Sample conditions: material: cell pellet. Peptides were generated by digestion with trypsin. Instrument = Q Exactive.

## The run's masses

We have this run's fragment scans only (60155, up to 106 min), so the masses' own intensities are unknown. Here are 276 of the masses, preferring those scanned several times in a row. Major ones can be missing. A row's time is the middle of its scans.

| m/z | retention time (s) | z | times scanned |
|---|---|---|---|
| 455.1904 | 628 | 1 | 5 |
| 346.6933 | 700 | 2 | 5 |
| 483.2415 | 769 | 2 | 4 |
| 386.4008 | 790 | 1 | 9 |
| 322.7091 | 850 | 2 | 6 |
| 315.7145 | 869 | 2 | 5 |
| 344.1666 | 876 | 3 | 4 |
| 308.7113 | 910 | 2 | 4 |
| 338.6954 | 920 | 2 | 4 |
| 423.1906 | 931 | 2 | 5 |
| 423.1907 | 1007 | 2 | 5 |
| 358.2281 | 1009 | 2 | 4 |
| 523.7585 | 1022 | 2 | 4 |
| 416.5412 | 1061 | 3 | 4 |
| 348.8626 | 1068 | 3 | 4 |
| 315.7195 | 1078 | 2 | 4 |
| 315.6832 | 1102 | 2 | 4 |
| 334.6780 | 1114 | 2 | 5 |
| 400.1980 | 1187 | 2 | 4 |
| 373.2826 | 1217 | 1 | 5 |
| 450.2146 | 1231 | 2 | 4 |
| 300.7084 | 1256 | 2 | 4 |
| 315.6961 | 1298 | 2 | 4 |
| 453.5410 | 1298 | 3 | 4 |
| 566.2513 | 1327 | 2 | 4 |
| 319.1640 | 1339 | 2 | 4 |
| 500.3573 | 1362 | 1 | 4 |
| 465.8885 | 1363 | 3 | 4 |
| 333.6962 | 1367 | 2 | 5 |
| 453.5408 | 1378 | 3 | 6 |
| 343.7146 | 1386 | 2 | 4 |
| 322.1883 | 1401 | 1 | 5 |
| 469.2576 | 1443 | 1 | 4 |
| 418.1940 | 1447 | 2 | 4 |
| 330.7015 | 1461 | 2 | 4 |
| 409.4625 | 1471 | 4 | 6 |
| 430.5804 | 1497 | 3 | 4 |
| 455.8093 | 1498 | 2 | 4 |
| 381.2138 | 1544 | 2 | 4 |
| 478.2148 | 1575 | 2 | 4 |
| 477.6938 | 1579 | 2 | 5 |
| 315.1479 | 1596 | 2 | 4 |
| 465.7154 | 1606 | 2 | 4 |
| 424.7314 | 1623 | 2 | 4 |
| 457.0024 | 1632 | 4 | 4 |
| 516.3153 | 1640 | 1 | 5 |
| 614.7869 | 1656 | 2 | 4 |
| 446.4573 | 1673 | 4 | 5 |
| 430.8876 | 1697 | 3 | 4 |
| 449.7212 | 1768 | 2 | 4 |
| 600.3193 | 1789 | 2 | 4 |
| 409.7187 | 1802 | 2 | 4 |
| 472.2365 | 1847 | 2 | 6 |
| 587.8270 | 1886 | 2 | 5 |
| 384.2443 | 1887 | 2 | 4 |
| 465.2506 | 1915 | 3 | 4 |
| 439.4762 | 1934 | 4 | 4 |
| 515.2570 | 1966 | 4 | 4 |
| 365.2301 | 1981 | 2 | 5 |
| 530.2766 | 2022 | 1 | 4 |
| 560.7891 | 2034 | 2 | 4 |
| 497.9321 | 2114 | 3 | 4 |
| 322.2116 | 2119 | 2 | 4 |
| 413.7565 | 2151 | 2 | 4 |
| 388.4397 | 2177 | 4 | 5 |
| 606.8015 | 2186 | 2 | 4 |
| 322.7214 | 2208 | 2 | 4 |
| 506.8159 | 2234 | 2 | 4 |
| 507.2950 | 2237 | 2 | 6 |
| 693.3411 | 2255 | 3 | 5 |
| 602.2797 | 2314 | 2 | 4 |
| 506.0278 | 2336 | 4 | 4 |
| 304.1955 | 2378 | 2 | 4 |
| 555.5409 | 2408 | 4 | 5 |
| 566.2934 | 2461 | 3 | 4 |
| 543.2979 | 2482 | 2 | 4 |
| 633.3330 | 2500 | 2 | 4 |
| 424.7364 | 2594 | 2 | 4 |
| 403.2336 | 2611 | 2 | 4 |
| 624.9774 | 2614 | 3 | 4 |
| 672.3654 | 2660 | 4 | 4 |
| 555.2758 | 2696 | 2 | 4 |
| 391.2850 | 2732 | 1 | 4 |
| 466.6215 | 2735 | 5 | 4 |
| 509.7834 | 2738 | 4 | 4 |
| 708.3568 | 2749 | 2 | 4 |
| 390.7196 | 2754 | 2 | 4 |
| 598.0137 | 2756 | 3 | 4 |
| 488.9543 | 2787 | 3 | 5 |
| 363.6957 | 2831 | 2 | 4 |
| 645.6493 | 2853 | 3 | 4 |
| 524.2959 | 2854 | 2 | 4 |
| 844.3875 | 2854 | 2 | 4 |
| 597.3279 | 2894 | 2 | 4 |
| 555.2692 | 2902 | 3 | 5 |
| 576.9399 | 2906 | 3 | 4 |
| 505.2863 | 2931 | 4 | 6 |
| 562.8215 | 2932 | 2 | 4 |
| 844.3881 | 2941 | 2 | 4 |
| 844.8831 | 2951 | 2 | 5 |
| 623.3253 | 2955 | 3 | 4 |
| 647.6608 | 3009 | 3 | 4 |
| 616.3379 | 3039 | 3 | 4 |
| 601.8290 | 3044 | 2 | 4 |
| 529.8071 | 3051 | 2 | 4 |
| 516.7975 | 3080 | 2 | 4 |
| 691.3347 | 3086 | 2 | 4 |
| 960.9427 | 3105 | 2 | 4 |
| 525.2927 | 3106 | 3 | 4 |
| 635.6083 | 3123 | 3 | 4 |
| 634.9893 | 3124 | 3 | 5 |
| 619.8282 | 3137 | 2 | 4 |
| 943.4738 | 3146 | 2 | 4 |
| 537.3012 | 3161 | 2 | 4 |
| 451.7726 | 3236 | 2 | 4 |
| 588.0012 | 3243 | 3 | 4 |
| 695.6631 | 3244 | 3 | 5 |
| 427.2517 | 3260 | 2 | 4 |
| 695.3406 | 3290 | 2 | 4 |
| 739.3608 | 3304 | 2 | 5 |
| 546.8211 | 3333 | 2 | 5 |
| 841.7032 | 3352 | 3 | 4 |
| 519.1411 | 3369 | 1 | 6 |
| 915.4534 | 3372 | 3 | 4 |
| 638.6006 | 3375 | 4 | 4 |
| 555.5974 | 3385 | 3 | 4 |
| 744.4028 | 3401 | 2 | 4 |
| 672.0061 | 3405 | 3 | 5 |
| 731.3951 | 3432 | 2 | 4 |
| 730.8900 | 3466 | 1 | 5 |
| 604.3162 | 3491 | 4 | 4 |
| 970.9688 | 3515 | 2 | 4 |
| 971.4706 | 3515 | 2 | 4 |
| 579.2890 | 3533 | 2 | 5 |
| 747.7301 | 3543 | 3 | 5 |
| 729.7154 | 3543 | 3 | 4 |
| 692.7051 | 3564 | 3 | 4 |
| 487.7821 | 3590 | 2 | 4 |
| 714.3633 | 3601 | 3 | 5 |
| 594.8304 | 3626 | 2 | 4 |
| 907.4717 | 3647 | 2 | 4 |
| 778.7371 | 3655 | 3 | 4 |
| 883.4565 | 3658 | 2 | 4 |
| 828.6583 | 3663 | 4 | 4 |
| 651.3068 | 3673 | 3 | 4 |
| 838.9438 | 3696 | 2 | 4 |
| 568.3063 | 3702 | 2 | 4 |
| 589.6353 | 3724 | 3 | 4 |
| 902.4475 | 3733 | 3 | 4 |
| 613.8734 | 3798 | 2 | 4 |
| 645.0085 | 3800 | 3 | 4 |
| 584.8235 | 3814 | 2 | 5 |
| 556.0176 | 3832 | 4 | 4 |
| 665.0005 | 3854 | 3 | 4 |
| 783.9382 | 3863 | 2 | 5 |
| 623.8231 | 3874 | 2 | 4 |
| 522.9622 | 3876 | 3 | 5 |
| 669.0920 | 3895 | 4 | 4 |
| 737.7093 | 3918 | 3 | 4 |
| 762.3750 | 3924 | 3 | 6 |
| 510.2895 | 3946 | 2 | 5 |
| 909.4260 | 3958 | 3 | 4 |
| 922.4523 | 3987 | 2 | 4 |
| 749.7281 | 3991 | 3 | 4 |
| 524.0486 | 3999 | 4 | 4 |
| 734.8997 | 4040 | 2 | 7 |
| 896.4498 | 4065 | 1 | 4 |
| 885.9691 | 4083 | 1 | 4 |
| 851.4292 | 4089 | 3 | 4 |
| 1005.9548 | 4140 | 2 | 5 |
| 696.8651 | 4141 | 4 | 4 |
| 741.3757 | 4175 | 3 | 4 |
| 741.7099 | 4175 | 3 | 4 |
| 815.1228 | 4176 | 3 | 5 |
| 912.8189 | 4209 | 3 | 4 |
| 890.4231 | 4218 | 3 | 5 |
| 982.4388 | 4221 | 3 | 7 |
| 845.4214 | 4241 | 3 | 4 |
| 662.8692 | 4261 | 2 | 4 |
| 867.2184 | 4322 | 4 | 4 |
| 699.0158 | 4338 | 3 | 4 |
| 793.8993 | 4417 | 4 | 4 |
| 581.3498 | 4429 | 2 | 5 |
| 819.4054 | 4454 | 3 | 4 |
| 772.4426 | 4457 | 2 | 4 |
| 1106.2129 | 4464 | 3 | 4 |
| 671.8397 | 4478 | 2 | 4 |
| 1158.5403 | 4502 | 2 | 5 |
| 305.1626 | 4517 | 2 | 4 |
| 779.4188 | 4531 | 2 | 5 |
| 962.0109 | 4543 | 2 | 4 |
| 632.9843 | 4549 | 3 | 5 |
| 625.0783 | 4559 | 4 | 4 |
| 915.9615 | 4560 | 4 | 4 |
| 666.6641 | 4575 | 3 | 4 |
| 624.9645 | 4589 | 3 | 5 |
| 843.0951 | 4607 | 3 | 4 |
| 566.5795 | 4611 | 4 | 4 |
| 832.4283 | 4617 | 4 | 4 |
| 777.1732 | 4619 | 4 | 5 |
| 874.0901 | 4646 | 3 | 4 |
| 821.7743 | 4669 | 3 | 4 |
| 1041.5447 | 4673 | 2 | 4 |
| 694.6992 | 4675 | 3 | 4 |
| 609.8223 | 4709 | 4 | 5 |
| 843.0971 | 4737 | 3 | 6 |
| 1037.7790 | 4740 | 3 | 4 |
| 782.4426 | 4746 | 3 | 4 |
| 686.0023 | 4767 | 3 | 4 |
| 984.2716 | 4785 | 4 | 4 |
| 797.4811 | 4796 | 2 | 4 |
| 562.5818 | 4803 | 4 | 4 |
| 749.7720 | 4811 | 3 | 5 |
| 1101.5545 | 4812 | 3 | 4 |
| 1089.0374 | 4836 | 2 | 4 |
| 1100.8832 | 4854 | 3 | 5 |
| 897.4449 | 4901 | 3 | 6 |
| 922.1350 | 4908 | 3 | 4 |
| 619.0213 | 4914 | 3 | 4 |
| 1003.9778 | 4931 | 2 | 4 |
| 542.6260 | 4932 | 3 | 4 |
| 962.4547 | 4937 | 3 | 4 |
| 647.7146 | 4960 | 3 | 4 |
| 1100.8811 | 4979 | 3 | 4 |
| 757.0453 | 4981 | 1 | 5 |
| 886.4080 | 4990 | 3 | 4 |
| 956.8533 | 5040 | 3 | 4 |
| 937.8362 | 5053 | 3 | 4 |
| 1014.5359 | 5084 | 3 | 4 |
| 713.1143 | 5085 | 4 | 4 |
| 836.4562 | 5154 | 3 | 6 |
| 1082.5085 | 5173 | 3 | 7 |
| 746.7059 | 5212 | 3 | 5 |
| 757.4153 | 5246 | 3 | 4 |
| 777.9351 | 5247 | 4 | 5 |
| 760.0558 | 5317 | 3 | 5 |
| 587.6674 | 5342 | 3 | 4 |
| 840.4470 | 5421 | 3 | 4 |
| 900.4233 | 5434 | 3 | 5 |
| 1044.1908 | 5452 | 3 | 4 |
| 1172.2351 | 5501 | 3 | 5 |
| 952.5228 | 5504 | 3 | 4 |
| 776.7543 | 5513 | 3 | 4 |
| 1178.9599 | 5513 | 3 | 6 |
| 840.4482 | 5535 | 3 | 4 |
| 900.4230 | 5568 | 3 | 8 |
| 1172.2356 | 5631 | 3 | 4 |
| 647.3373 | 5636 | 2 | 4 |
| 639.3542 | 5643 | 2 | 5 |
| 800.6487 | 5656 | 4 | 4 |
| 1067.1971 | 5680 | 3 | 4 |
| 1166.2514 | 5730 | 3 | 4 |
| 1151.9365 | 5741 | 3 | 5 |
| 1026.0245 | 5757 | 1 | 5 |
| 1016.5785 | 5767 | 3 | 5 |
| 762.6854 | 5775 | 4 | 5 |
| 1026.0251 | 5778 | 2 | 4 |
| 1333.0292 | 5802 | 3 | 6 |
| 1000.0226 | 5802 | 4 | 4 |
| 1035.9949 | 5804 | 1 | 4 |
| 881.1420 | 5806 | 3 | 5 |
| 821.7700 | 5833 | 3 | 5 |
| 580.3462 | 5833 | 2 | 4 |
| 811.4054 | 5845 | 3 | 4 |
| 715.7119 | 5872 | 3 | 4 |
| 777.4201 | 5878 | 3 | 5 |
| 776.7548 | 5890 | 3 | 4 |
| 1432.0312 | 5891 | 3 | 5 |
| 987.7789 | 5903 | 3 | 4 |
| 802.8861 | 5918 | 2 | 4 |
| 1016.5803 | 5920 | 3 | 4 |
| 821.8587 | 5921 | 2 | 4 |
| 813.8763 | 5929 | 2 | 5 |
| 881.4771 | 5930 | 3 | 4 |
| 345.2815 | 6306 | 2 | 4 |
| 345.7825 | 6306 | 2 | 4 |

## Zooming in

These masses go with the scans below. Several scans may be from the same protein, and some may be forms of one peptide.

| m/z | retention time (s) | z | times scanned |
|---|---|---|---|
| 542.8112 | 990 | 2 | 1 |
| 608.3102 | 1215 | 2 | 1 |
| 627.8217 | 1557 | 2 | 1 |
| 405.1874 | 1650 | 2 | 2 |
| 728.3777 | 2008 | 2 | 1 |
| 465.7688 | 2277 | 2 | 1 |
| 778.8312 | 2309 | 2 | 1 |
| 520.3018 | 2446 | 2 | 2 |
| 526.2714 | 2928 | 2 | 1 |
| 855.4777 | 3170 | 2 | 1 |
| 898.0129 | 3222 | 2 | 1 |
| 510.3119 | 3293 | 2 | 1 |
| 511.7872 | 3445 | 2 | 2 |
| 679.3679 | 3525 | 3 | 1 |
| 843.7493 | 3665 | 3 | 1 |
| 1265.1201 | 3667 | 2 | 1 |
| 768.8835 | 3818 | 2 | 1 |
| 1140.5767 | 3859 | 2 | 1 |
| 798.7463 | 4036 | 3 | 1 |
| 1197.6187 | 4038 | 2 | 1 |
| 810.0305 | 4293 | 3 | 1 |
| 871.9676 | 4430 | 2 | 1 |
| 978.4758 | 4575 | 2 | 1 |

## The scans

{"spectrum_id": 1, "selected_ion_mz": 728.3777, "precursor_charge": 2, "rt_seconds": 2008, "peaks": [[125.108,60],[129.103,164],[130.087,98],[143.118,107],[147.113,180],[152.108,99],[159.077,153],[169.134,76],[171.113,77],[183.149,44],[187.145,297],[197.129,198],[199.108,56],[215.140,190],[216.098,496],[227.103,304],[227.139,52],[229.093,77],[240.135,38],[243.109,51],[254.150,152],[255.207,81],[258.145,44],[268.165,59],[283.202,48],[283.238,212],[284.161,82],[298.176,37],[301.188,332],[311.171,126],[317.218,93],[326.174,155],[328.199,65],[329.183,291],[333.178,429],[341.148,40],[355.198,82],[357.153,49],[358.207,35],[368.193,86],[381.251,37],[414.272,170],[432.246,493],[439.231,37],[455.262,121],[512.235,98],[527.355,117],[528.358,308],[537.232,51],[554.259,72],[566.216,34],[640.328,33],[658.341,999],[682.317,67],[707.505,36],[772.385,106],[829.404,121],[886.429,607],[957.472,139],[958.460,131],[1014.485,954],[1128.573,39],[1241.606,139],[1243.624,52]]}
Proposed sequence: LTGGLGAGGNPEVGEK
P(correct): 0.99
Source protein: Cell division protein FtsZ (ftsZ, A0A0B7GQU0, Treponema phagedenis)
Fragment matches: y1-H2O (129.10), y1-NH3 (130.09), int GL-CO (143.12), y1 (147.11), int TG (159.08), int GL (171.11), a2 (187.15), b2-H2O (197.13), int PE-CO (199.11), b2 (215.14), int TGG (216.10), int PE (227.10), int GGN (229.09), int GAGG (243.11), b3-H2O (254.15), y2-H2O (258.15), a4 (301.19), b4-H2O (311.17), int PEV (326.17), b4 (329.18), y3 (333.18), int NPE (341.15), y4 (432.25), int PEVGE (512.24), y6-H2O (640.33), y6 (658.34), y7 (772.39), y8 (829.40), y9 (886.43), y10 (957.47), y11 (1014.49), y14 (1241.61)

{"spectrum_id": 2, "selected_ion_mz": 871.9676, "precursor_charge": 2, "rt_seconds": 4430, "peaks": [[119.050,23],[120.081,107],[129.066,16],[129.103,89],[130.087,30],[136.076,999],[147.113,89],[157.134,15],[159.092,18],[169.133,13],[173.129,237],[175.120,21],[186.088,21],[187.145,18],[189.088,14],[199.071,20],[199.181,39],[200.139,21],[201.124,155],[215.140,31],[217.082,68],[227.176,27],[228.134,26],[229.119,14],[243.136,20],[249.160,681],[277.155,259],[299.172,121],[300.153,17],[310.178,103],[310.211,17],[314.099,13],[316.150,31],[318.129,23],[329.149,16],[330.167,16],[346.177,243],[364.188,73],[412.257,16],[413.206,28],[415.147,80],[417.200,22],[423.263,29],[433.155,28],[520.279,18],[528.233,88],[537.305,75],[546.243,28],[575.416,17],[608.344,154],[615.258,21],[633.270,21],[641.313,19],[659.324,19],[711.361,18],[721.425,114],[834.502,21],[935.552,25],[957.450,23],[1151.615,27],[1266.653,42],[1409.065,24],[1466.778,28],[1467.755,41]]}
Proposed sequence: YLSLDTDTIIANLYK
P(correct): 0.99
Source protein: Transporter, major facilitator family protein (TPHV1_150072, A0A0B7GW45, Treponema phagedenis)
Fragment matches: y1-H2O (129.10), y1-NH3 (130.09), immonium Y (136.08), y1 (147.11), int LS-CO (173.13), int AN (186.09), int TI-CO (187.15), int DT-CO (189.09), int DT-H2O (199.07), int II-CO (199.18), int NL-CO (200.14), int LS (201.12), int TI (215.14), int DT (217.08), int II (227.18), int NL (228.13), int LD (229.12), a2 (249.16), b2 (277.16), int IAN (299.17), y2 (310.18), int SLD (316.15), int TDT (318.13), int LDT (330.17), b3-H2O (346.18), b3 (364.19), int IIAN (412.26), int SLDT (417.20), y3 (423.26), int DTDT (433.16), y4-NH3 (520.28), y4 (537.31), y5 (608.34), y6 (721.43), y7 (834.50), y8 (935.55), y10 (1151.62), y11 (1266.65), y13 (1466.78)

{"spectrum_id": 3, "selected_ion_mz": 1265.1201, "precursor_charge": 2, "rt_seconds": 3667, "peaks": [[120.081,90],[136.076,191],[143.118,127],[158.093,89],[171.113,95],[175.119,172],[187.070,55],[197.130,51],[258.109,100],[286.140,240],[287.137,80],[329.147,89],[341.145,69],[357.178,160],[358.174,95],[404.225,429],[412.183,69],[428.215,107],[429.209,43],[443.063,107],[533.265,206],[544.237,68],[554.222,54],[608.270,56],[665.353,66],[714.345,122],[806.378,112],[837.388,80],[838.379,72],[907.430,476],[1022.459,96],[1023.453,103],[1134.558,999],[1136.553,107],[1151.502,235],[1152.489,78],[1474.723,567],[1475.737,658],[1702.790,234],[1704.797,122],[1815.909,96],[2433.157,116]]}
Proposed sequence: AVDAATNAINNPLLEDTC(cam)IEGATR
P(correct): 0.99
Source protein: Cell division protein FtsZ (ftsZ, A0A0B7GQU0, Treponema phagedenis)
Fragment matches: a2 (143.12), y1-NH3 (158.09), b2 (171.11), y1 (175.12), int DA (187.07), int DAA (258.11), b3 (286.14), int ATN (287.14), b4 (357.18), int AATN (358.17), y4 (404.23), b5 (428.22), y5 (533.27), b8 (714.35), y7 (806.38), y8 (907.43), y9 (1022.46), b12-H2O (1134.56), y10 (1151.50), y13 (1474.72), y13 iso1 (1475.74), y15 (1702.79), y16 (1815.91)

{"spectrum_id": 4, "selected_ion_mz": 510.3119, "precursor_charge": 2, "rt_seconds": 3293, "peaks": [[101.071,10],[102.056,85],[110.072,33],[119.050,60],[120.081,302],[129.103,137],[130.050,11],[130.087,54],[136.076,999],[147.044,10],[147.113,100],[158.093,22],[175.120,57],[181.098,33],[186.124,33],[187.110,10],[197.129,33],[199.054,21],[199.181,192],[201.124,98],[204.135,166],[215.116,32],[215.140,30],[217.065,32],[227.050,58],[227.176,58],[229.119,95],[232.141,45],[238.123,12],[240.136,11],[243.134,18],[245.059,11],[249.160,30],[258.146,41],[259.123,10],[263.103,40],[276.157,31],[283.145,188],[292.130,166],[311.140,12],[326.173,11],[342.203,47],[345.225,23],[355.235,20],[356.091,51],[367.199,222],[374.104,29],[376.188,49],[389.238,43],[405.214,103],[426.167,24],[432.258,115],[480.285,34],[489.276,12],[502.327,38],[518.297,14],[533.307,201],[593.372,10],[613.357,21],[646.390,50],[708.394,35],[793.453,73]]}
Proposed sequence: LLYQLLEK
P(correct): 0.99
Source protein: Threonylcarbamoyladenosine tRNA methylthiotransferase MtaB (mtaB, A0A0B7GZC5, Treponema phagedenis)
Fragment matches: immonium Q (101.07), immonium E (102.06), y1-H2O (129.10), y1-NH3 (130.09), immonium Y (136.08), y1 (147.11), a2 (199.18), b2 (227.18), y2-H2O (258.15), y2 (276.16), int QLL (355.24), y3 (389.24), int LYQ (405.21), y4 (502.33), b4 (518.30), y5-NH3 (613.36), y6 (793.45)
Likely also present: YFDIIYGK, charge 2, m/z 509.77; its peaks: y2 (204.14), b2 (311.14), y3 (367.20), b3 (426.17), y4 (480.29), y5 (593.37), y6 (708.39)

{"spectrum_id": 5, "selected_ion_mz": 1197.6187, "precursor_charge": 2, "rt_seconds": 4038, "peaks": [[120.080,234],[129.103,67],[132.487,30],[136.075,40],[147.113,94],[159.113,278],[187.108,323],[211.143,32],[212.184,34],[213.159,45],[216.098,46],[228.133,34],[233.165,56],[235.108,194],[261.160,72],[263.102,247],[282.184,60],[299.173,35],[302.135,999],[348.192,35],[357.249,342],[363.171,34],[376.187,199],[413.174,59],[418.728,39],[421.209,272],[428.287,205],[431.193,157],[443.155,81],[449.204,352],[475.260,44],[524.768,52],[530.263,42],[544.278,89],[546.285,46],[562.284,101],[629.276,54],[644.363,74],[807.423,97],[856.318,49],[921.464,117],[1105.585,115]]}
Proposed sequence: SVDFIVANTDVQALNYSEAPLK
P(correct): 0.99
Source protein: Cell division protein FtsZ (ftsZ, A0A0B7GQU0, Treponema phagedenis)
Fragment matches: immonium F (120.08), y1-H2O (129.10), immonium Y (136.08), y1 (147.11), a2 (159.11), b2 (187.11), int PL (211.14), int IV (213.16), int NT (216.10), int VQ (228.13), int FI-CO (233.17), int DF-CO (235.11), int FI (261.16), int DF (263.10), int APL (282.18), int VQA (299.17), b3 (302.14), y3 (357.25), int DFI (376.19), a4 (421.21), y4 (428.29), b4-H2O (431.19), b4 (449.20), b5-H2O (544.28), b5 (562.28), y6 (644.36), y7 (807.42), y8 (921.46), y10 (1105.59)

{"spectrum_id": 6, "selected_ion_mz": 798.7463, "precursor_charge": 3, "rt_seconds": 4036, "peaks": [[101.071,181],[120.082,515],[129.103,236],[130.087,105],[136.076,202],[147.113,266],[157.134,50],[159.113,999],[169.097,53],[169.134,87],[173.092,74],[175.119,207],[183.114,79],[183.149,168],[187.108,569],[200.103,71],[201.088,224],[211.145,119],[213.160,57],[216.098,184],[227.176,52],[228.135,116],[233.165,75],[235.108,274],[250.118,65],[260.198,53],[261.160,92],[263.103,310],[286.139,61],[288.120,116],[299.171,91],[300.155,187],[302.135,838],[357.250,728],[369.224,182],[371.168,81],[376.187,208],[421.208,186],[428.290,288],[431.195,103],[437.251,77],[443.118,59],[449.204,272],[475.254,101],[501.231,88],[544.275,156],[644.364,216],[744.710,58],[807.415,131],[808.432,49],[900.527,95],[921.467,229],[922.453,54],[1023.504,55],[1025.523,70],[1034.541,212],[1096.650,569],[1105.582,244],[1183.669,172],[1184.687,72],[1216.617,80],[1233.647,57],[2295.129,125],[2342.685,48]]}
Same neutral mass as scan 5, at another charge and at about the same time. Shared peaks include scan 5's b4, y1, y3, y4, y6, y7, y8 and y10.
Proposed sequence: SVDFIVANTDVQALNYSEAPLK
P(correct): 0.99
Source protein: Cell division protein FtsZ (ftsZ, A0A0B7GQU0, Treponema phagedenis)
Fragment matches: immonium Q (101.07), immonium F (120.08), y1-H2O (129.10), y1-NH3 (130.09), immonium Y (136.08), y1 (147.11), a2 (159.11), b2-H2O (169.10), int EA-CO (173.09), int PL-CO (183.15), b2 (187.11), int QA (200.10), int EA (201.09), int PL (211.15), int IV (213.16), int NT (216.10), int VQ (228.14), int FI-CO (233.17), int DF-CO (235.11), y2 (260.20), int FI (261.16), int DF (263.10), int SEA (288.12), int VQA (299.17), b3 (302.14), y3 (357.25), int DFI (376.19), a4 (421.21), y4 (428.29), b4-H2O (431.20), b4 (449.20), int VDFI (475.25), b5-H2O (544.28), y6 (644.36), y7 (807.42), y8 (921.47), y9 (1034.54), y10 (1105.58), y11-NH3 (1216.62), y11 (1233.65)

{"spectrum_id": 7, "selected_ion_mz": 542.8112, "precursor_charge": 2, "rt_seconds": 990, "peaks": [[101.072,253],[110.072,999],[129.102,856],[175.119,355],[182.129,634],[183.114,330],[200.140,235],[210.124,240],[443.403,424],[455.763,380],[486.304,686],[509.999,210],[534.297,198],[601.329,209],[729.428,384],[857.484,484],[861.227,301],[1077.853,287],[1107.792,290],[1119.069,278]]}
Proposed sequence: QVQKDTPIR
P(correct): 0.98
Source protein: Cell division protein FtsZ (ftsZ, A0A0B7GQU0, Treponema phagedenis)
Fragment matches: a1 (101.07), y1 (175.12), a2 (200.14), b2-H2O (210.12), y4 (486.30), precursor-NH3 2+ (534.30), y5 (601.33), y6 (729.43), y7 (857.48)

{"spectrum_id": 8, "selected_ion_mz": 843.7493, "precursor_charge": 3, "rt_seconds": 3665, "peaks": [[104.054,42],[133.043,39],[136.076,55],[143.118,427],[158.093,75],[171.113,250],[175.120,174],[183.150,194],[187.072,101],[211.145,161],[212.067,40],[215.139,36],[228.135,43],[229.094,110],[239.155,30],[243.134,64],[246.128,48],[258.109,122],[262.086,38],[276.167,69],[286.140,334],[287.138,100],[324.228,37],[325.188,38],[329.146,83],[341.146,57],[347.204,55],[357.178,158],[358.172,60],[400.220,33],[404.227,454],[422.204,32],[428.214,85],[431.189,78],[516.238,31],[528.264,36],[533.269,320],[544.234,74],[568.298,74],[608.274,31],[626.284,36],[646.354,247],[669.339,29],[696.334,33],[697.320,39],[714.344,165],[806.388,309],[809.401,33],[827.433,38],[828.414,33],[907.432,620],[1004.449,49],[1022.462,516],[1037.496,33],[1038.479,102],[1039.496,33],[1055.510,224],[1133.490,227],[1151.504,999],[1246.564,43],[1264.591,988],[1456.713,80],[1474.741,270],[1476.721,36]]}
Same neutral mass as scan 3, in a different charge state and at about the same time. Shared peaks include that scan's b8, y1, y4, y5, y7, y8, y9 and y10.
Proposed sequence: AVDAATNAINNPLLEDTC(cam)IEGATR
P(correct): 0.99
Source protein: Cell division protein FtsZ (ftsZ, A0A0B7GQU0, Treponema phagedenis)
Fragment matches: immonium C(cam) (133.04), a2 (143.12), y1-NH3 (158.09), b2 (171.11), y1 (175.12), int PL-CO (183.15), int DA (187.07), int PL (211.15), int LE-CO (215.14), int IN (228.14), int NN (229.09), int LE (243.13), int DAA (258.11), int TC(cam) (262.09), y2 (276.17), b3 (286.14), int ATN (287.14), int PLL (324.23), int NPL (325.19), y3 (347.20), b4 (357.18), int AATN (358.17), a5 (400.22), y4 (404.23), b5 (428.21), y5-NH3 (516.24), y5 (533.27), int PLLED (568.30), b7-NH3 (626.28), y6 (646.35), b8-H2O (696.33), b8-NH3 (697.32), b8 (714.34), y7 (806.39), b9 (827.43), y8 (907.43), y9-H2O (1004.45), y9 (1022.46), b11-H2O (1037.50), b11-NH3 (1038.48), b11 (1055.51), y10-H2O (1133.49), y10 (1151.50), y11 (1264.59), y13-H2O (1456.71)

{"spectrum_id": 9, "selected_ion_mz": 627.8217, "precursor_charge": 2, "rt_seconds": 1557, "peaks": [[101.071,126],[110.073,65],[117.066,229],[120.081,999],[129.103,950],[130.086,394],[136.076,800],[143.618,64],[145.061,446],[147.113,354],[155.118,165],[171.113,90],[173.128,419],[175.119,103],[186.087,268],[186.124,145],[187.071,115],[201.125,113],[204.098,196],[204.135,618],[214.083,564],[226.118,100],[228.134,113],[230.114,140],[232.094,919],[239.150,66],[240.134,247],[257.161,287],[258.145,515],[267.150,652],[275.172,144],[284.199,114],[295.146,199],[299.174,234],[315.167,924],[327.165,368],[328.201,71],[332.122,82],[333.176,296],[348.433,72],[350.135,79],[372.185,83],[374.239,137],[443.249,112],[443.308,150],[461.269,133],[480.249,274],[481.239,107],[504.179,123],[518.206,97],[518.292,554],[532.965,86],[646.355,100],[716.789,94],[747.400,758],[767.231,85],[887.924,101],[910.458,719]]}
Proposed sequence: SGSLYTQGSVQK
P(correct): 0.99
Source protein: Cell division protein FtsZ (ftsZ, A0A0B7GQU0, Treponema phagedenis)
Fragment matches: immonium Q (101.07), a2 (117.07), y1-H2O (129.10), y1-NH3 (130.09), immonium Y (136.08), b2 (145.06), y1 (147.11), int SL-CO (173.13), int QG (186.09), int SL (201.13), a3 (204.10), b3-H2O (214.08), int VQ (228.13), int TQ (230.11), b3 (232.09), y2-H2O (257.16), y2-NH3 (258.15), y2 (275.17), y6-NH3 2+ (315.17), b4-H2O (327.17), int QGSV (372.19), y3 (374.24), y4 (461.27), y5 (518.29), y6 (646.36), y7 (747.40), y8 (910.46)

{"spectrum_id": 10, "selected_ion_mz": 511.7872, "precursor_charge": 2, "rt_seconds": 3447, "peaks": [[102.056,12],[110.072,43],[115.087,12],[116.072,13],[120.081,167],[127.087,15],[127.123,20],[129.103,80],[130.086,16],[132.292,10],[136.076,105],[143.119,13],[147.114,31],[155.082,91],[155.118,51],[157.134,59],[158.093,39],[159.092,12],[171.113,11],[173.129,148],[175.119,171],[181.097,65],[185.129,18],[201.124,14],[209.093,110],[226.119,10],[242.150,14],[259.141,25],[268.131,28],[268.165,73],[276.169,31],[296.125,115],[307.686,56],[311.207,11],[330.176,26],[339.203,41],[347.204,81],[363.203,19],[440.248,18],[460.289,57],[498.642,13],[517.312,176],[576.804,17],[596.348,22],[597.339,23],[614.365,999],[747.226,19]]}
Proposed sequence: (pyro)-QPSLPGLATR
P(correct): 0.99
Source protein: Cell division protein FtsZ (ftsZ, A0A0B7GQU0, Treponema phagedenis)
Fragment matches: int PG-CO (127.09), int GL-CO (143.12), int PG (155.08), int LA-CO (157.13), y1-NH3 (158.09), int GL (171.11), int SL-CO (173.13), y1 (175.12), a2 (181.10), int LA (185.13), int SL (201.12), b2 (209.09), int GLA (242.15), y2-NH3 (259.14), a3 (268.13), int LPG (268.17), y2 (276.17), b3 (296.13), y6 2+ (307.69), y3-NH3 (330.18), int PGLA (339.20), y3 (347.20), int PGLAT (440.25), y4 (460.29), y5 (517.31), y6-H2O (596.35), y6-NH3 (597.34), y6 (614.37)

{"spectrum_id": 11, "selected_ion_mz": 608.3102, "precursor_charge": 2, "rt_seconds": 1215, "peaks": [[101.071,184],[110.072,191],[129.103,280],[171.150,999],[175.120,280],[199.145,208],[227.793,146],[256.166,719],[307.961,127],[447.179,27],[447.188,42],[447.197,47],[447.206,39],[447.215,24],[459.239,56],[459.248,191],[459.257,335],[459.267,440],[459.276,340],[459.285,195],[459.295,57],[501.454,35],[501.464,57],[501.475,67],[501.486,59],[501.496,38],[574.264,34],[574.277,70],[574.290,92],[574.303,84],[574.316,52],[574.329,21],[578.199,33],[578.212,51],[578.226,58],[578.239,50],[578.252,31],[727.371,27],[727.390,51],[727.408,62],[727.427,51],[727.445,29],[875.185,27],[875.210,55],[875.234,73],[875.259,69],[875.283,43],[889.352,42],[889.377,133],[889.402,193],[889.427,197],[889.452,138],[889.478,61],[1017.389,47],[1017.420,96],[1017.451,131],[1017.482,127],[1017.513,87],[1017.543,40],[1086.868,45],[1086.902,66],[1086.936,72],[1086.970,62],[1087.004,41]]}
Proposed sequence: VVGAGGGGSN(deam)AVNR
P(correct): 0.40
Lower-ranked matches: VVGAGGGGSNAVN(deam)R, 0.05
These differ only in where the modification sits.
Source protein: Cell division protein FtsZ (ftsZ, A0A0B7GQU0, Treponema phagedenis), if the peptide is right
Fragment matches, taking the likeliest candidate: a2 (171.15), y1 (175.12), b2 (199.15), b3 (256.17), y4 (459.27), y5 (574.29), y10 (889.40), y12 (1017.48)

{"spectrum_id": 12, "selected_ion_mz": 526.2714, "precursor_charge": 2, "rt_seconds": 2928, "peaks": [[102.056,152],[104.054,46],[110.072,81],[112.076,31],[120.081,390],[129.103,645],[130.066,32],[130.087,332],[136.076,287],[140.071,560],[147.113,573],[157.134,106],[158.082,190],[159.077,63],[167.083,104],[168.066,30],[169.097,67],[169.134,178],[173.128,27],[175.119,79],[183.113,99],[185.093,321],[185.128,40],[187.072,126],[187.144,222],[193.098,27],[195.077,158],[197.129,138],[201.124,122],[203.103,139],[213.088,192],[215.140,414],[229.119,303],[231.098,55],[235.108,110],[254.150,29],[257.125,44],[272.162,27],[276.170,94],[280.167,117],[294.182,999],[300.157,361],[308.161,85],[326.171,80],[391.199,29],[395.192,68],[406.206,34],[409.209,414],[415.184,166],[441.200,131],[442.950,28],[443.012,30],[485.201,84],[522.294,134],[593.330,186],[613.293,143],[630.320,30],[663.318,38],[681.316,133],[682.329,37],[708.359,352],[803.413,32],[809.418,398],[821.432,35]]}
Proposed sequence: ETLDAIDFK
P(correct): 0.99
Source protein: Transporter, major facilitator family protein (TPHV1_150072, A0A0B7GW45, Treponema phagedenis)
Fragment matches: a1 (102.06), immonium F (120.08), y1-H2O (129.10), y1-NH3 (130.09), y1 (147.11), a2 (203.10), b2-H2O (213.09), b2 (231.10), y2-H2O (276.17), y2 (294.18), int LDA (300.16), b3-H2O (326.17), y3-H2O (391.20), y3 (409.21), int DAID (415.18), b4-H2O (441.20), y4 (522.29), y5 (593.33), y6 (708.36)

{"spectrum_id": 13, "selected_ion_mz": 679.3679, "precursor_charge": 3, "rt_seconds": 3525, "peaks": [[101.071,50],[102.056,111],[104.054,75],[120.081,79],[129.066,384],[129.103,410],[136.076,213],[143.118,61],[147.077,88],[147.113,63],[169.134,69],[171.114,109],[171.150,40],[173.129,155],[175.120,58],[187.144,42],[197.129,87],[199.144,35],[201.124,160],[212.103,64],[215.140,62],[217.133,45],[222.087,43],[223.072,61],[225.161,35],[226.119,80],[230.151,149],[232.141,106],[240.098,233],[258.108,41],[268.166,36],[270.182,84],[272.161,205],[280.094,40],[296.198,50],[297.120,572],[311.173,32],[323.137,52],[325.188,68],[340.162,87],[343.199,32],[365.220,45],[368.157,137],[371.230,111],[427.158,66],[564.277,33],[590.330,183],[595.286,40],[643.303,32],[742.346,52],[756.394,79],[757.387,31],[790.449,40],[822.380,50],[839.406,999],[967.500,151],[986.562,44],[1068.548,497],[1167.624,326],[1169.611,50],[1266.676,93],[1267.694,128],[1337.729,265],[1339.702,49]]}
Proposed sequence: EQGALTVAVVTKPFSFEGR
P(correct): 0.99
Source protein: Cell division protein FtsZ (ftsZ, A0A0B7GQU0, Treponema phagedenis)
Fragment matches: immonium Q (101.07), a1 (102.06), immonium F (120.08), int GA (129.07), int VA-CO (143.12), int VA (171.11), int VV-CO (171.15), int TV-CO (173.13), y1 (175.12), int LT-CO (187.14), int LT-H2O (197.13), int VV (199.14), int TV (201.12), int LT (215.14), int TK (230.15), y2 (232.14), b2-H2O (240.10), b2 (258.11), int VAV (270.18), int TVA (272.16), b3-H2O (297.12), int GALT (343.20), b4-H2O (368.16), int TVAV (371.23), y5 (595.29), y6 (742.35), y7-NH3 (822.38), y7 (839.41), y8 (967.50), y9 (1068.55), y10 (1167.62), y11 (1266.68), y12 (1337.73)

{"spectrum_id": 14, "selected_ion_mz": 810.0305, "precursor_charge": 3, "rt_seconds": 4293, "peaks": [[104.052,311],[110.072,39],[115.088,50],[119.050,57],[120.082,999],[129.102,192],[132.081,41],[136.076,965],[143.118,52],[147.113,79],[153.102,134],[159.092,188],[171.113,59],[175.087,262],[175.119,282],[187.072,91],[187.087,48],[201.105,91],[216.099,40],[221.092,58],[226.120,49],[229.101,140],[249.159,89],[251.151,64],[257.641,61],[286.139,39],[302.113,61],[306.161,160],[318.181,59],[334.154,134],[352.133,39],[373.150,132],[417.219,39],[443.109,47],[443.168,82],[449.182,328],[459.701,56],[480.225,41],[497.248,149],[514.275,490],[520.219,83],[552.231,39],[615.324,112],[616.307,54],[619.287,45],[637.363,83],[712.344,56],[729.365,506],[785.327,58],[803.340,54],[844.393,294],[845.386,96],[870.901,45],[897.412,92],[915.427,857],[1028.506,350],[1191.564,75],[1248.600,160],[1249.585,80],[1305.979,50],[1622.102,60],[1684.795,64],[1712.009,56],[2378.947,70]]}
Proposed sequence: FWDAVSDPMMGYIADNTPQNR
P(correct): 0.99
Source protein: Transporter, major facilitator family protein (TPHV1_150072, A0A0B7GW45, Treponema phagedenis)
Fragment matches: immonium M (104.05), immonium F (120.08), immonium Y (136.08), int AV-CO (143.12), immonium W (159.09), int AV (171.11), y1 (175.12), int DA (187.07), int PM-CO (201.11), int NT (216.10), int GY (221.09), int PQ (226.12), int PM (229.10), y4 2+ (257.64), int DAV (286.14), int WD (302.11), a2 (306.16), b2 (334.15), int MGY (352.13), int WDA (373.15), y3 (417.22), b3 (449.18), y4-NH3 (497.25), y4 (514.28), b4 (520.22), y5 (615.32), b5 (619.29), y6-NH3 (712.34), y6 (729.37), b7-H2O (803.34), y7 (844.39), y8-H2O (897.41), y8 (915.43), y9 (1028.51), y10 (1191.56), y11 (1248.60)

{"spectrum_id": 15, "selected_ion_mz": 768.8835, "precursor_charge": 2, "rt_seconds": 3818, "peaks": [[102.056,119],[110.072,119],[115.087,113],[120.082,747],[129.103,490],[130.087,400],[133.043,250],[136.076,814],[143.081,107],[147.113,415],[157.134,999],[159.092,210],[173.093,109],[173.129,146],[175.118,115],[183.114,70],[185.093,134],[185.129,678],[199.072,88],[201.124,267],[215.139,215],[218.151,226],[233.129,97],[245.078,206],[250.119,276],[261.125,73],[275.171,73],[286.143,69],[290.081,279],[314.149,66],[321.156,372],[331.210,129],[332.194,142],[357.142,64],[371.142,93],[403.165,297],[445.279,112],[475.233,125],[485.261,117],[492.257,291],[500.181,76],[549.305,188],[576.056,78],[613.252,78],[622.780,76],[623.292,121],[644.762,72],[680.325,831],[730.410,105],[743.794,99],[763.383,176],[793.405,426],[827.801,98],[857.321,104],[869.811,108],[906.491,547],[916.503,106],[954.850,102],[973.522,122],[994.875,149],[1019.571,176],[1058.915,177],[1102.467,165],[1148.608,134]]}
Proposed sequence: EVC(cam)ELLIGMPYGR
P(correct): 0.99
Source protein: Transporter, major facilitator family protein (TPHV1_150072, A0A0B7GW45, Treponema phagedenis)
Fragment matches: a1 (102.06), immonium C(cam) (133.04), immonium Y (136.08), y1 (175.12), a2 (201.12), b3-H2O (371.14), int C(cam)EL (403.17), y4-NH3 (475.23), y4 (492.26), b4-H2O (500.18), y5 (623.29), y6 (680.33), y7 (793.41), y8 (906.49), y9 (1019.57), y10 (1148.61)

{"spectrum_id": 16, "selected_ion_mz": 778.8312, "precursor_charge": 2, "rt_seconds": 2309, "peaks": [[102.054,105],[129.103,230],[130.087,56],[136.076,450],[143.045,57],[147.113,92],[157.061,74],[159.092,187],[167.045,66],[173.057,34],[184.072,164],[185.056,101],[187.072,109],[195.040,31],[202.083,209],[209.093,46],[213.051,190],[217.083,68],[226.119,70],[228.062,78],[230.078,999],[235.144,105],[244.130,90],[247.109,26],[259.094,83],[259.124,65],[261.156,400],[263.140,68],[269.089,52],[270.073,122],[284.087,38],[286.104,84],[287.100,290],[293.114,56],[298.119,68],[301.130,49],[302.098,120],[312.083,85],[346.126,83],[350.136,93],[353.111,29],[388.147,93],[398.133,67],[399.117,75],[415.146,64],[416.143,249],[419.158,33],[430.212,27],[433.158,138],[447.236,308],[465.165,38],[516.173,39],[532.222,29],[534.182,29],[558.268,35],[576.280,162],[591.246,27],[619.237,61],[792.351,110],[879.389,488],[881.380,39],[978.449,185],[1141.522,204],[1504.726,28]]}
Proposed sequence: NDGEYVSSEEWNK
P(correct): 0.99
Source protein: Cell division protein FtsZ (ftsZ, A0A0B7GQU0, Treponema phagedenis)
Fragment matches: immonium E (102.05), y1-H2O (129.10), y1-NH3 (130.09), immonium Y (136.08), y1 (147.11), immonium W (159.09), int DG (173.06), int GE (187.07), a2 (202.08), b2-NH3 (213.05), int SE (217.08), b2 (230.08), int YV-CO (235.14), y2-NH3 (244.13), int EE (259.09), y2 (261.16), int YV (263.14), b3-H2O (269.09), b3-NH3 (270.07), int DGE-H2O (284.09), b3 (287.10), int EY (293.11), int WN (301.13), int DGE (302.10), int SEE (346.13), int GEY (350.14), a4 (388.15), b4-H2O (398.13), b4-NH3 (399.12), b4 (416.14), y3-NH3 (430.21), int SSEE (433.16), y3 (447.24), int DGEY (465.17), y4-H2O (558.27), y4 (576.28), y6 (792.35), y7 (879.39), y8 (978.45), y9 (1141.52)

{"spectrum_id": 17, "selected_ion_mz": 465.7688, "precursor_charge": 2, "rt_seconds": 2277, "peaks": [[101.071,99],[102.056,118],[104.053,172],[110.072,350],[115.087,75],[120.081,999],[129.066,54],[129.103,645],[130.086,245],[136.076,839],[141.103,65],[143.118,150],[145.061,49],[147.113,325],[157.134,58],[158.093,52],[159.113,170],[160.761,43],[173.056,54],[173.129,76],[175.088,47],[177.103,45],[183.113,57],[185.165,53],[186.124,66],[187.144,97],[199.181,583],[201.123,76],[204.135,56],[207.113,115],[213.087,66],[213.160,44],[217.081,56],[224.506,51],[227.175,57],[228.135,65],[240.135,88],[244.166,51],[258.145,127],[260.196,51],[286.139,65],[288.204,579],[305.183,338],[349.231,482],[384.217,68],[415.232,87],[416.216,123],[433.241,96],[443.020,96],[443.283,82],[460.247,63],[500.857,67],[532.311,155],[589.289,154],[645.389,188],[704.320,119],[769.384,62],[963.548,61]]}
Proposed sequence: EGVLVQTGK
P(correct): 0.99
Source protein: Methionyl-tRNA formyltransferase (fmt, A0AA87NPP2, Treponema medium)
Fragment matches: immonium Q (101.07), a1 (102.06), y1-H2O (129.10), y1-NH3 (130.09), y1 (147.11), y2-H2O (186.12), y2 (204.14), a3 (258.15), b3 (286.14), y3 (305.18), y4-H2O (415.23), y4-NH3 (416.22), y4 (433.24), y5 (532.31), y6 (645.39)

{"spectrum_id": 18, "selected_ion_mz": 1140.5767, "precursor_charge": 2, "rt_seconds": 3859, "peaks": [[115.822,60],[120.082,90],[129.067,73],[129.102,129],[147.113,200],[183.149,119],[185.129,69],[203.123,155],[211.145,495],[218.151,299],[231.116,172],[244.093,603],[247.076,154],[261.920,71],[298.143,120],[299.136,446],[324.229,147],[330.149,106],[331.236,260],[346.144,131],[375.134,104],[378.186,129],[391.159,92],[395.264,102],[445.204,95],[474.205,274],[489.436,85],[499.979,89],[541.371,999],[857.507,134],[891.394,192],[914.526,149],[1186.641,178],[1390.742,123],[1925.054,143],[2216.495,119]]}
Proposed sequence: GADMVFITAGMGGGTGTGSAPIIAK
P(correct): 0.90
Source protein: Cell division protein FtsZ (ftsZ, A0A0B7GQU0, Treponema phagedenis)
Fragment matches: immonium F (120.08), b2 (129.07), y1-H2O (129.10), y1 (147.11), int PI-CO (183.15), int IA (185.13), int MV-CO (203.12), int PI (211.15), y2 (218.15), int MV (231.12), b3 (244.09), int DM (247.08), int PII (324.23), y3 (331.24), int DMV (346.14), b4 (375.13), int MVF (378.19), int APII (395.26), b5 (474.21), y5 (541.37), y9 (857.51), y10 (914.53), y14 (1186.64)

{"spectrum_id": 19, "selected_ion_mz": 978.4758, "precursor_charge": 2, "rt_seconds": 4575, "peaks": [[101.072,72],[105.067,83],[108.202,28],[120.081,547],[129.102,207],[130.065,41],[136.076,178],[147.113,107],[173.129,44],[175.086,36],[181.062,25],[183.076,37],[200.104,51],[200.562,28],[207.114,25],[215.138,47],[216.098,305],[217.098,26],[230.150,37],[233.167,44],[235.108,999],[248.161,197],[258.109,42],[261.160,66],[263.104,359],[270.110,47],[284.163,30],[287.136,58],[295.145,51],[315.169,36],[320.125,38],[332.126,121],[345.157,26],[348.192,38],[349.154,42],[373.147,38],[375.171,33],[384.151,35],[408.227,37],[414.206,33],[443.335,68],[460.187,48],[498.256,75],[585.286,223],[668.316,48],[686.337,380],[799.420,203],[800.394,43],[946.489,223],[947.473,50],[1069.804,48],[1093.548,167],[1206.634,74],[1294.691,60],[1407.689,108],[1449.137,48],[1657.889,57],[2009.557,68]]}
Proposed sequence: DFSQANSLFFLTSSYTK
P(correct): 0.99
Source protein: Transporter, major facilitator family protein (TPHV1_150072, A0A0B7GW45, Treponema phagedenis)
Fragment matches: immonium Q (101.07), immonium F (120.08), y1-H2O (129.10), immonium Y (136.08), y1 (147.11), int QA (200.10), int LT (215.14), int SQ (216.10), y2-H2O (230.15), int LF-CO (233.17), a2 (235.11), y2 (248.16), int LF (261.16), b2 (263.10), int SQA (287.14), int FF (295.15), int NSL (315.17), b3-H2O (332.13), int SLF (348.19), int LFF (408.23), b4-H2O (460.19), y4 (498.26), y5 (585.29), y6-H2O (668.32), y6 (686.34), y7 (799.42), y8 (946.49), y9 (1093.55), y10 (1206.63)

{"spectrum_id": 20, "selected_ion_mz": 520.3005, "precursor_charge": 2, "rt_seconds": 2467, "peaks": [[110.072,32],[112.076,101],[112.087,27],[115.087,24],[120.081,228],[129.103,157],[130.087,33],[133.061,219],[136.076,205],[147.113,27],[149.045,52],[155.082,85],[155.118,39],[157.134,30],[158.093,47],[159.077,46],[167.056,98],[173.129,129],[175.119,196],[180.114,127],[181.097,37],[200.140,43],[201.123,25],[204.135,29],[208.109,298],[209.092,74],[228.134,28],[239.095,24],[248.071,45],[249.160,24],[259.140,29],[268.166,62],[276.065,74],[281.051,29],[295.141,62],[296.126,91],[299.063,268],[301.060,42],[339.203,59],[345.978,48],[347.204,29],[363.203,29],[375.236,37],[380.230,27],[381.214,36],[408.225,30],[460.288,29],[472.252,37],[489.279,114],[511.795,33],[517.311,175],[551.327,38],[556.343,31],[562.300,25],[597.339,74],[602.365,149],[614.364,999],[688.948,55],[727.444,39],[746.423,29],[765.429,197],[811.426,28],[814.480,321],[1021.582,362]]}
Against scan 10, this peptide measures about 17.03 Da heavier. Recurring here: scan 10's y1, y3, y4, y5 and y6.
Proposed sequence: QPSLPGLATR
P(correct): 0.99
Source protein: Cell division protein FtsZ (ftsZ, A0A0B7GQU0, Treponema phagedenis)
Fragment matches: immonium R-NH3 (112.09), int PG (155.08), y1-NH3 (158.09), int SL-CO (173.13), y1 (175.12), int SL (201.12), b2-H2O (208.11), b2-NH3 (209.09), y2-NH3 (259.14), int LPG (268.17), b3-H2O (295.14), b3-NH3 (296.13), int PGLA (339.20), y3 (347.20), b4-H2O (408.23), y4 (460.29), y5 (517.31), b6-H2O (562.30), y6-NH3 (597.34), y6 (614.36), y7 (727.44), b8-H2O (746.42), y8 (814.48)
Likely also present: DC(cam)YLNSIR, charge 2, m/z 520.75; its peaks: b2 (276.07), y3 (375.24), y4 (489.28), y5 (602.37), y6 (765.43)

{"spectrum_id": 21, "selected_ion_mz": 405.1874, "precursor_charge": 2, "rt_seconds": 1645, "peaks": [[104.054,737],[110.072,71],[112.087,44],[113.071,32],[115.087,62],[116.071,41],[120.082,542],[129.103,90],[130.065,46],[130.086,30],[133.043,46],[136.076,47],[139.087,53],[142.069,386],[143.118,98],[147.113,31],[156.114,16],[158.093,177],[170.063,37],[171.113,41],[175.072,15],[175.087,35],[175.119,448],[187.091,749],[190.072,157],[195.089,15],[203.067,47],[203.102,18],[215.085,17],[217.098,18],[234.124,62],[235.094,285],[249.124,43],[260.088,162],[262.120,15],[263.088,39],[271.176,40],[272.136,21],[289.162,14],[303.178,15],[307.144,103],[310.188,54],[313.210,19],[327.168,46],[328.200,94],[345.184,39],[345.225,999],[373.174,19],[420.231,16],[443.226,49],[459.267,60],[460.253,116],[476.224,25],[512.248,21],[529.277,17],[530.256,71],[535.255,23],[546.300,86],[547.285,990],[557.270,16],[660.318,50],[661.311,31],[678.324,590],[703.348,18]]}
Proposed sequence: MMSDGLR
P(correct): 0.99
Source protein: Cell division protein FtsZ (ftsZ, A0A0B7GQU0, Treponema phagedenis)
Fragment matches: immonium M (104.05), immonium R-NH3 (112.09), int GL-CO (143.12), y1-NH3 (158.09), int GL (171.11), int SD-CO (175.07), y1 (175.12), int SD (203.07), a2 (235.09), int SDG (260.09), b2 (263.09), y2-NH3 (271.18), y3-NH3 (328.20), y3 (345.23), int SDGL (373.17), y4-NH3 (443.23), y4 (460.25), y5-H2O (529.28), y5-NH3 (530.26), y5 (547.29), y6-H2O (660.32), y6 (678.32)

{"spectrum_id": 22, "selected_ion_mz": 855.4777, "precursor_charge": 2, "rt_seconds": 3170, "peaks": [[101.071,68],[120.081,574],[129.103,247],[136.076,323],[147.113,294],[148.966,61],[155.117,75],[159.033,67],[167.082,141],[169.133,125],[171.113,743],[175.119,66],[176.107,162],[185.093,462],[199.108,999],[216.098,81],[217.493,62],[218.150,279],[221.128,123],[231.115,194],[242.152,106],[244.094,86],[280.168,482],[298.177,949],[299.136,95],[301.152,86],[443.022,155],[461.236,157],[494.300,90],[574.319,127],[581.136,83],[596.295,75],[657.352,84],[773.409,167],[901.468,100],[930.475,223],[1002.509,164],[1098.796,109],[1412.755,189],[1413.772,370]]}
Proposed sequence: TPVPSILTQAQLNEAK
P(correct): 0.99
Source protein: Transporter, major facilitator family protein (TPHV1_150072, A0A0B7GW45, Treponema phagedenis)
Fragment matches: immonium Q (101.07), y1-H2O (129.10), y1 (147.11), int PS-H2O (167.08), a2 (171.11), int PS (185.09), b2 (199.11), int NE-CO (216.10), y2 (218.15), int QL (242.15), int NE (244.09), b3-H2O (280.17), b3 (298.18), int TQA (301.15), y4 (461.24), int PVPSI (494.30), y5 (574.32), y7 (773.41), y8 (901.47), y9 (1002.51), y13 (1412.76)

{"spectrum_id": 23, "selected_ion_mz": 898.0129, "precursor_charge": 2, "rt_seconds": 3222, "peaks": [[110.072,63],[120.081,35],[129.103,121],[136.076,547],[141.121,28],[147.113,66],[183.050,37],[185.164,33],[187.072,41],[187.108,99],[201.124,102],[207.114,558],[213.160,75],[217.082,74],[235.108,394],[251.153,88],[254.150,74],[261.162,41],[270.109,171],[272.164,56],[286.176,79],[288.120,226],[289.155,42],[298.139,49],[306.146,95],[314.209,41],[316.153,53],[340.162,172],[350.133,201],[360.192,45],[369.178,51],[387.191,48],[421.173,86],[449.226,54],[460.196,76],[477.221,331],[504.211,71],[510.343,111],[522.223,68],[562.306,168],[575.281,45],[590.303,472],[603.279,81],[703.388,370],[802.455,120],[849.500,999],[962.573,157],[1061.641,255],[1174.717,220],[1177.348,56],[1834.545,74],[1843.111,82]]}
Proposed sequence: AYADTVIVIPNQHLLK
P(correct): 0.99
Source protein: Cell division protein FtsZ (ftsZ, A0A0B7GQU0, Treponema phagedenis)
Fragment matches: immonium H (110.07), y1-H2O (129.10), immonium Y (136.08), y1 (147.11), int VI-CO (185.16), int AD (187.07), int TV (201.12), a2 (207.11), int VI (213.16), int DT (217.08), b2 (235.11), int HL (251.15), int ADT-H2O (270.11), int ADT (288.12), int DTV-H2O (298.14), b3 (306.15), int TVI (314.21), int DTV (316.15), int PNQ (340.16), int YAD (350.13), int ADTV (387.19), b4 (421.17), int PNQH (477.22), b5-H2O (504.21), y4 (510.34), b5 (522.22), int PNQHL (590.30), b6-H2O (603.28), int PNQHLL (703.39), y7 (849.50), y8 (962.57), y9 (1061.64), y10 (1174.72)

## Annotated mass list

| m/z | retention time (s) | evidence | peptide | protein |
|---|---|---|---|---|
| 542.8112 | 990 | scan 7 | QVQKDTPIR | ftsZ |
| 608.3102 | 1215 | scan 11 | VVGAGGGGSN(deam)AVNR (only a guess) | ftsZ, if the peptide is right |
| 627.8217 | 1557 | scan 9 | SGSLYTQGSVQK | ftsZ |
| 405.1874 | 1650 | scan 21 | MMSDGLR | ftsZ |
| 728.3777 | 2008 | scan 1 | LTGGLGAGGNPEVGEK | ftsZ |
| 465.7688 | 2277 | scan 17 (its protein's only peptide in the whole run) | EGVLVQTGK | fmt (rests on one peptide) |
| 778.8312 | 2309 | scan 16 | NDGEYVSSEEWNK | ftsZ |
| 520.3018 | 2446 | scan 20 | QPSLPGLATR | ftsZ |
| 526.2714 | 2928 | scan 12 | ETLDAIDFK | Transporter, major facilitator family protein (A0A0B7GW45) |
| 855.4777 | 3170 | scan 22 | TPVPSILTQAQLNEAK | Transporter, major facilitator family protein (A0A0B7GW45) |
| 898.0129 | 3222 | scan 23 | AYADTVIVIPNQHLLK | ftsZ |
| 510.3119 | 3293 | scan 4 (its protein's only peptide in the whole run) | LLYQLLEK | mtaB (rests on one peptide) |
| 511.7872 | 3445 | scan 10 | (pyro)-QPSLPGLATR | ftsZ |
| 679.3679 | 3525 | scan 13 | EQGALTVAVVTKPFSFEGR | ftsZ |
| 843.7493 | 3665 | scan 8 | AVDAATNAINNPLLEDTC(cam)IEGATR | ftsZ |
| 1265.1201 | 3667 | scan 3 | AVDAATNAINNPLLEDTC(cam)IEGATR | ftsZ |
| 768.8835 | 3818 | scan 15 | EVC(cam)ELLIGMPYGR | Transporter, major facilitator family protein (A0A0B7GW45) |
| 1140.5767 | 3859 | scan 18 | GADMVFITAGMGGGTGTGSAPIIAK | ftsZ |
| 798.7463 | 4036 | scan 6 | SVDFIVANTDVQALNYSEAPLK | ftsZ |
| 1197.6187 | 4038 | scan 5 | SVDFIVANTDVQALNYSEAPLK | ftsZ |
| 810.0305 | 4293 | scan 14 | FWDAVSDPMMGYIADNTPQNR | Transporter, major facilitator family protein (A0A0B7GW45) |
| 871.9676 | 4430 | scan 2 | YLSLDTDTIIANLYK | Transporter, major facilitator family protein (A0A0B7GW45) |
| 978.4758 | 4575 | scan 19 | DFSQANSLFFLTSSYTK | Transporter, major facilitator family protein (A0A0B7GW45) |

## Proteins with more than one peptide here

- Scans 1, 3, 5, 6, 7, 8, 9, 10, 13, 16, 18, 20, 21 and 23: 11 peptides of Cell division protein FtsZ (ftsZ, A0A0B7GQU0, Treponema phagedenis). These scans cover residues 35-63, 70-85, 100-124, 128-146, 161-185, 242-265, 331-342, 348-360 and 366-375 of its 418 residues. Scan 11 may belong here too.
- Scans 2, 12, 14, 15, 19 and 22: 6 peptides of Transporter, major facilitator family protein (TPHV1_150072, A0A0B7GW45, Treponema phagedenis). These scans cover residues 51-71, 392-407, 436-450, 493-509, 533-541 and 615-627 of its 629 residues.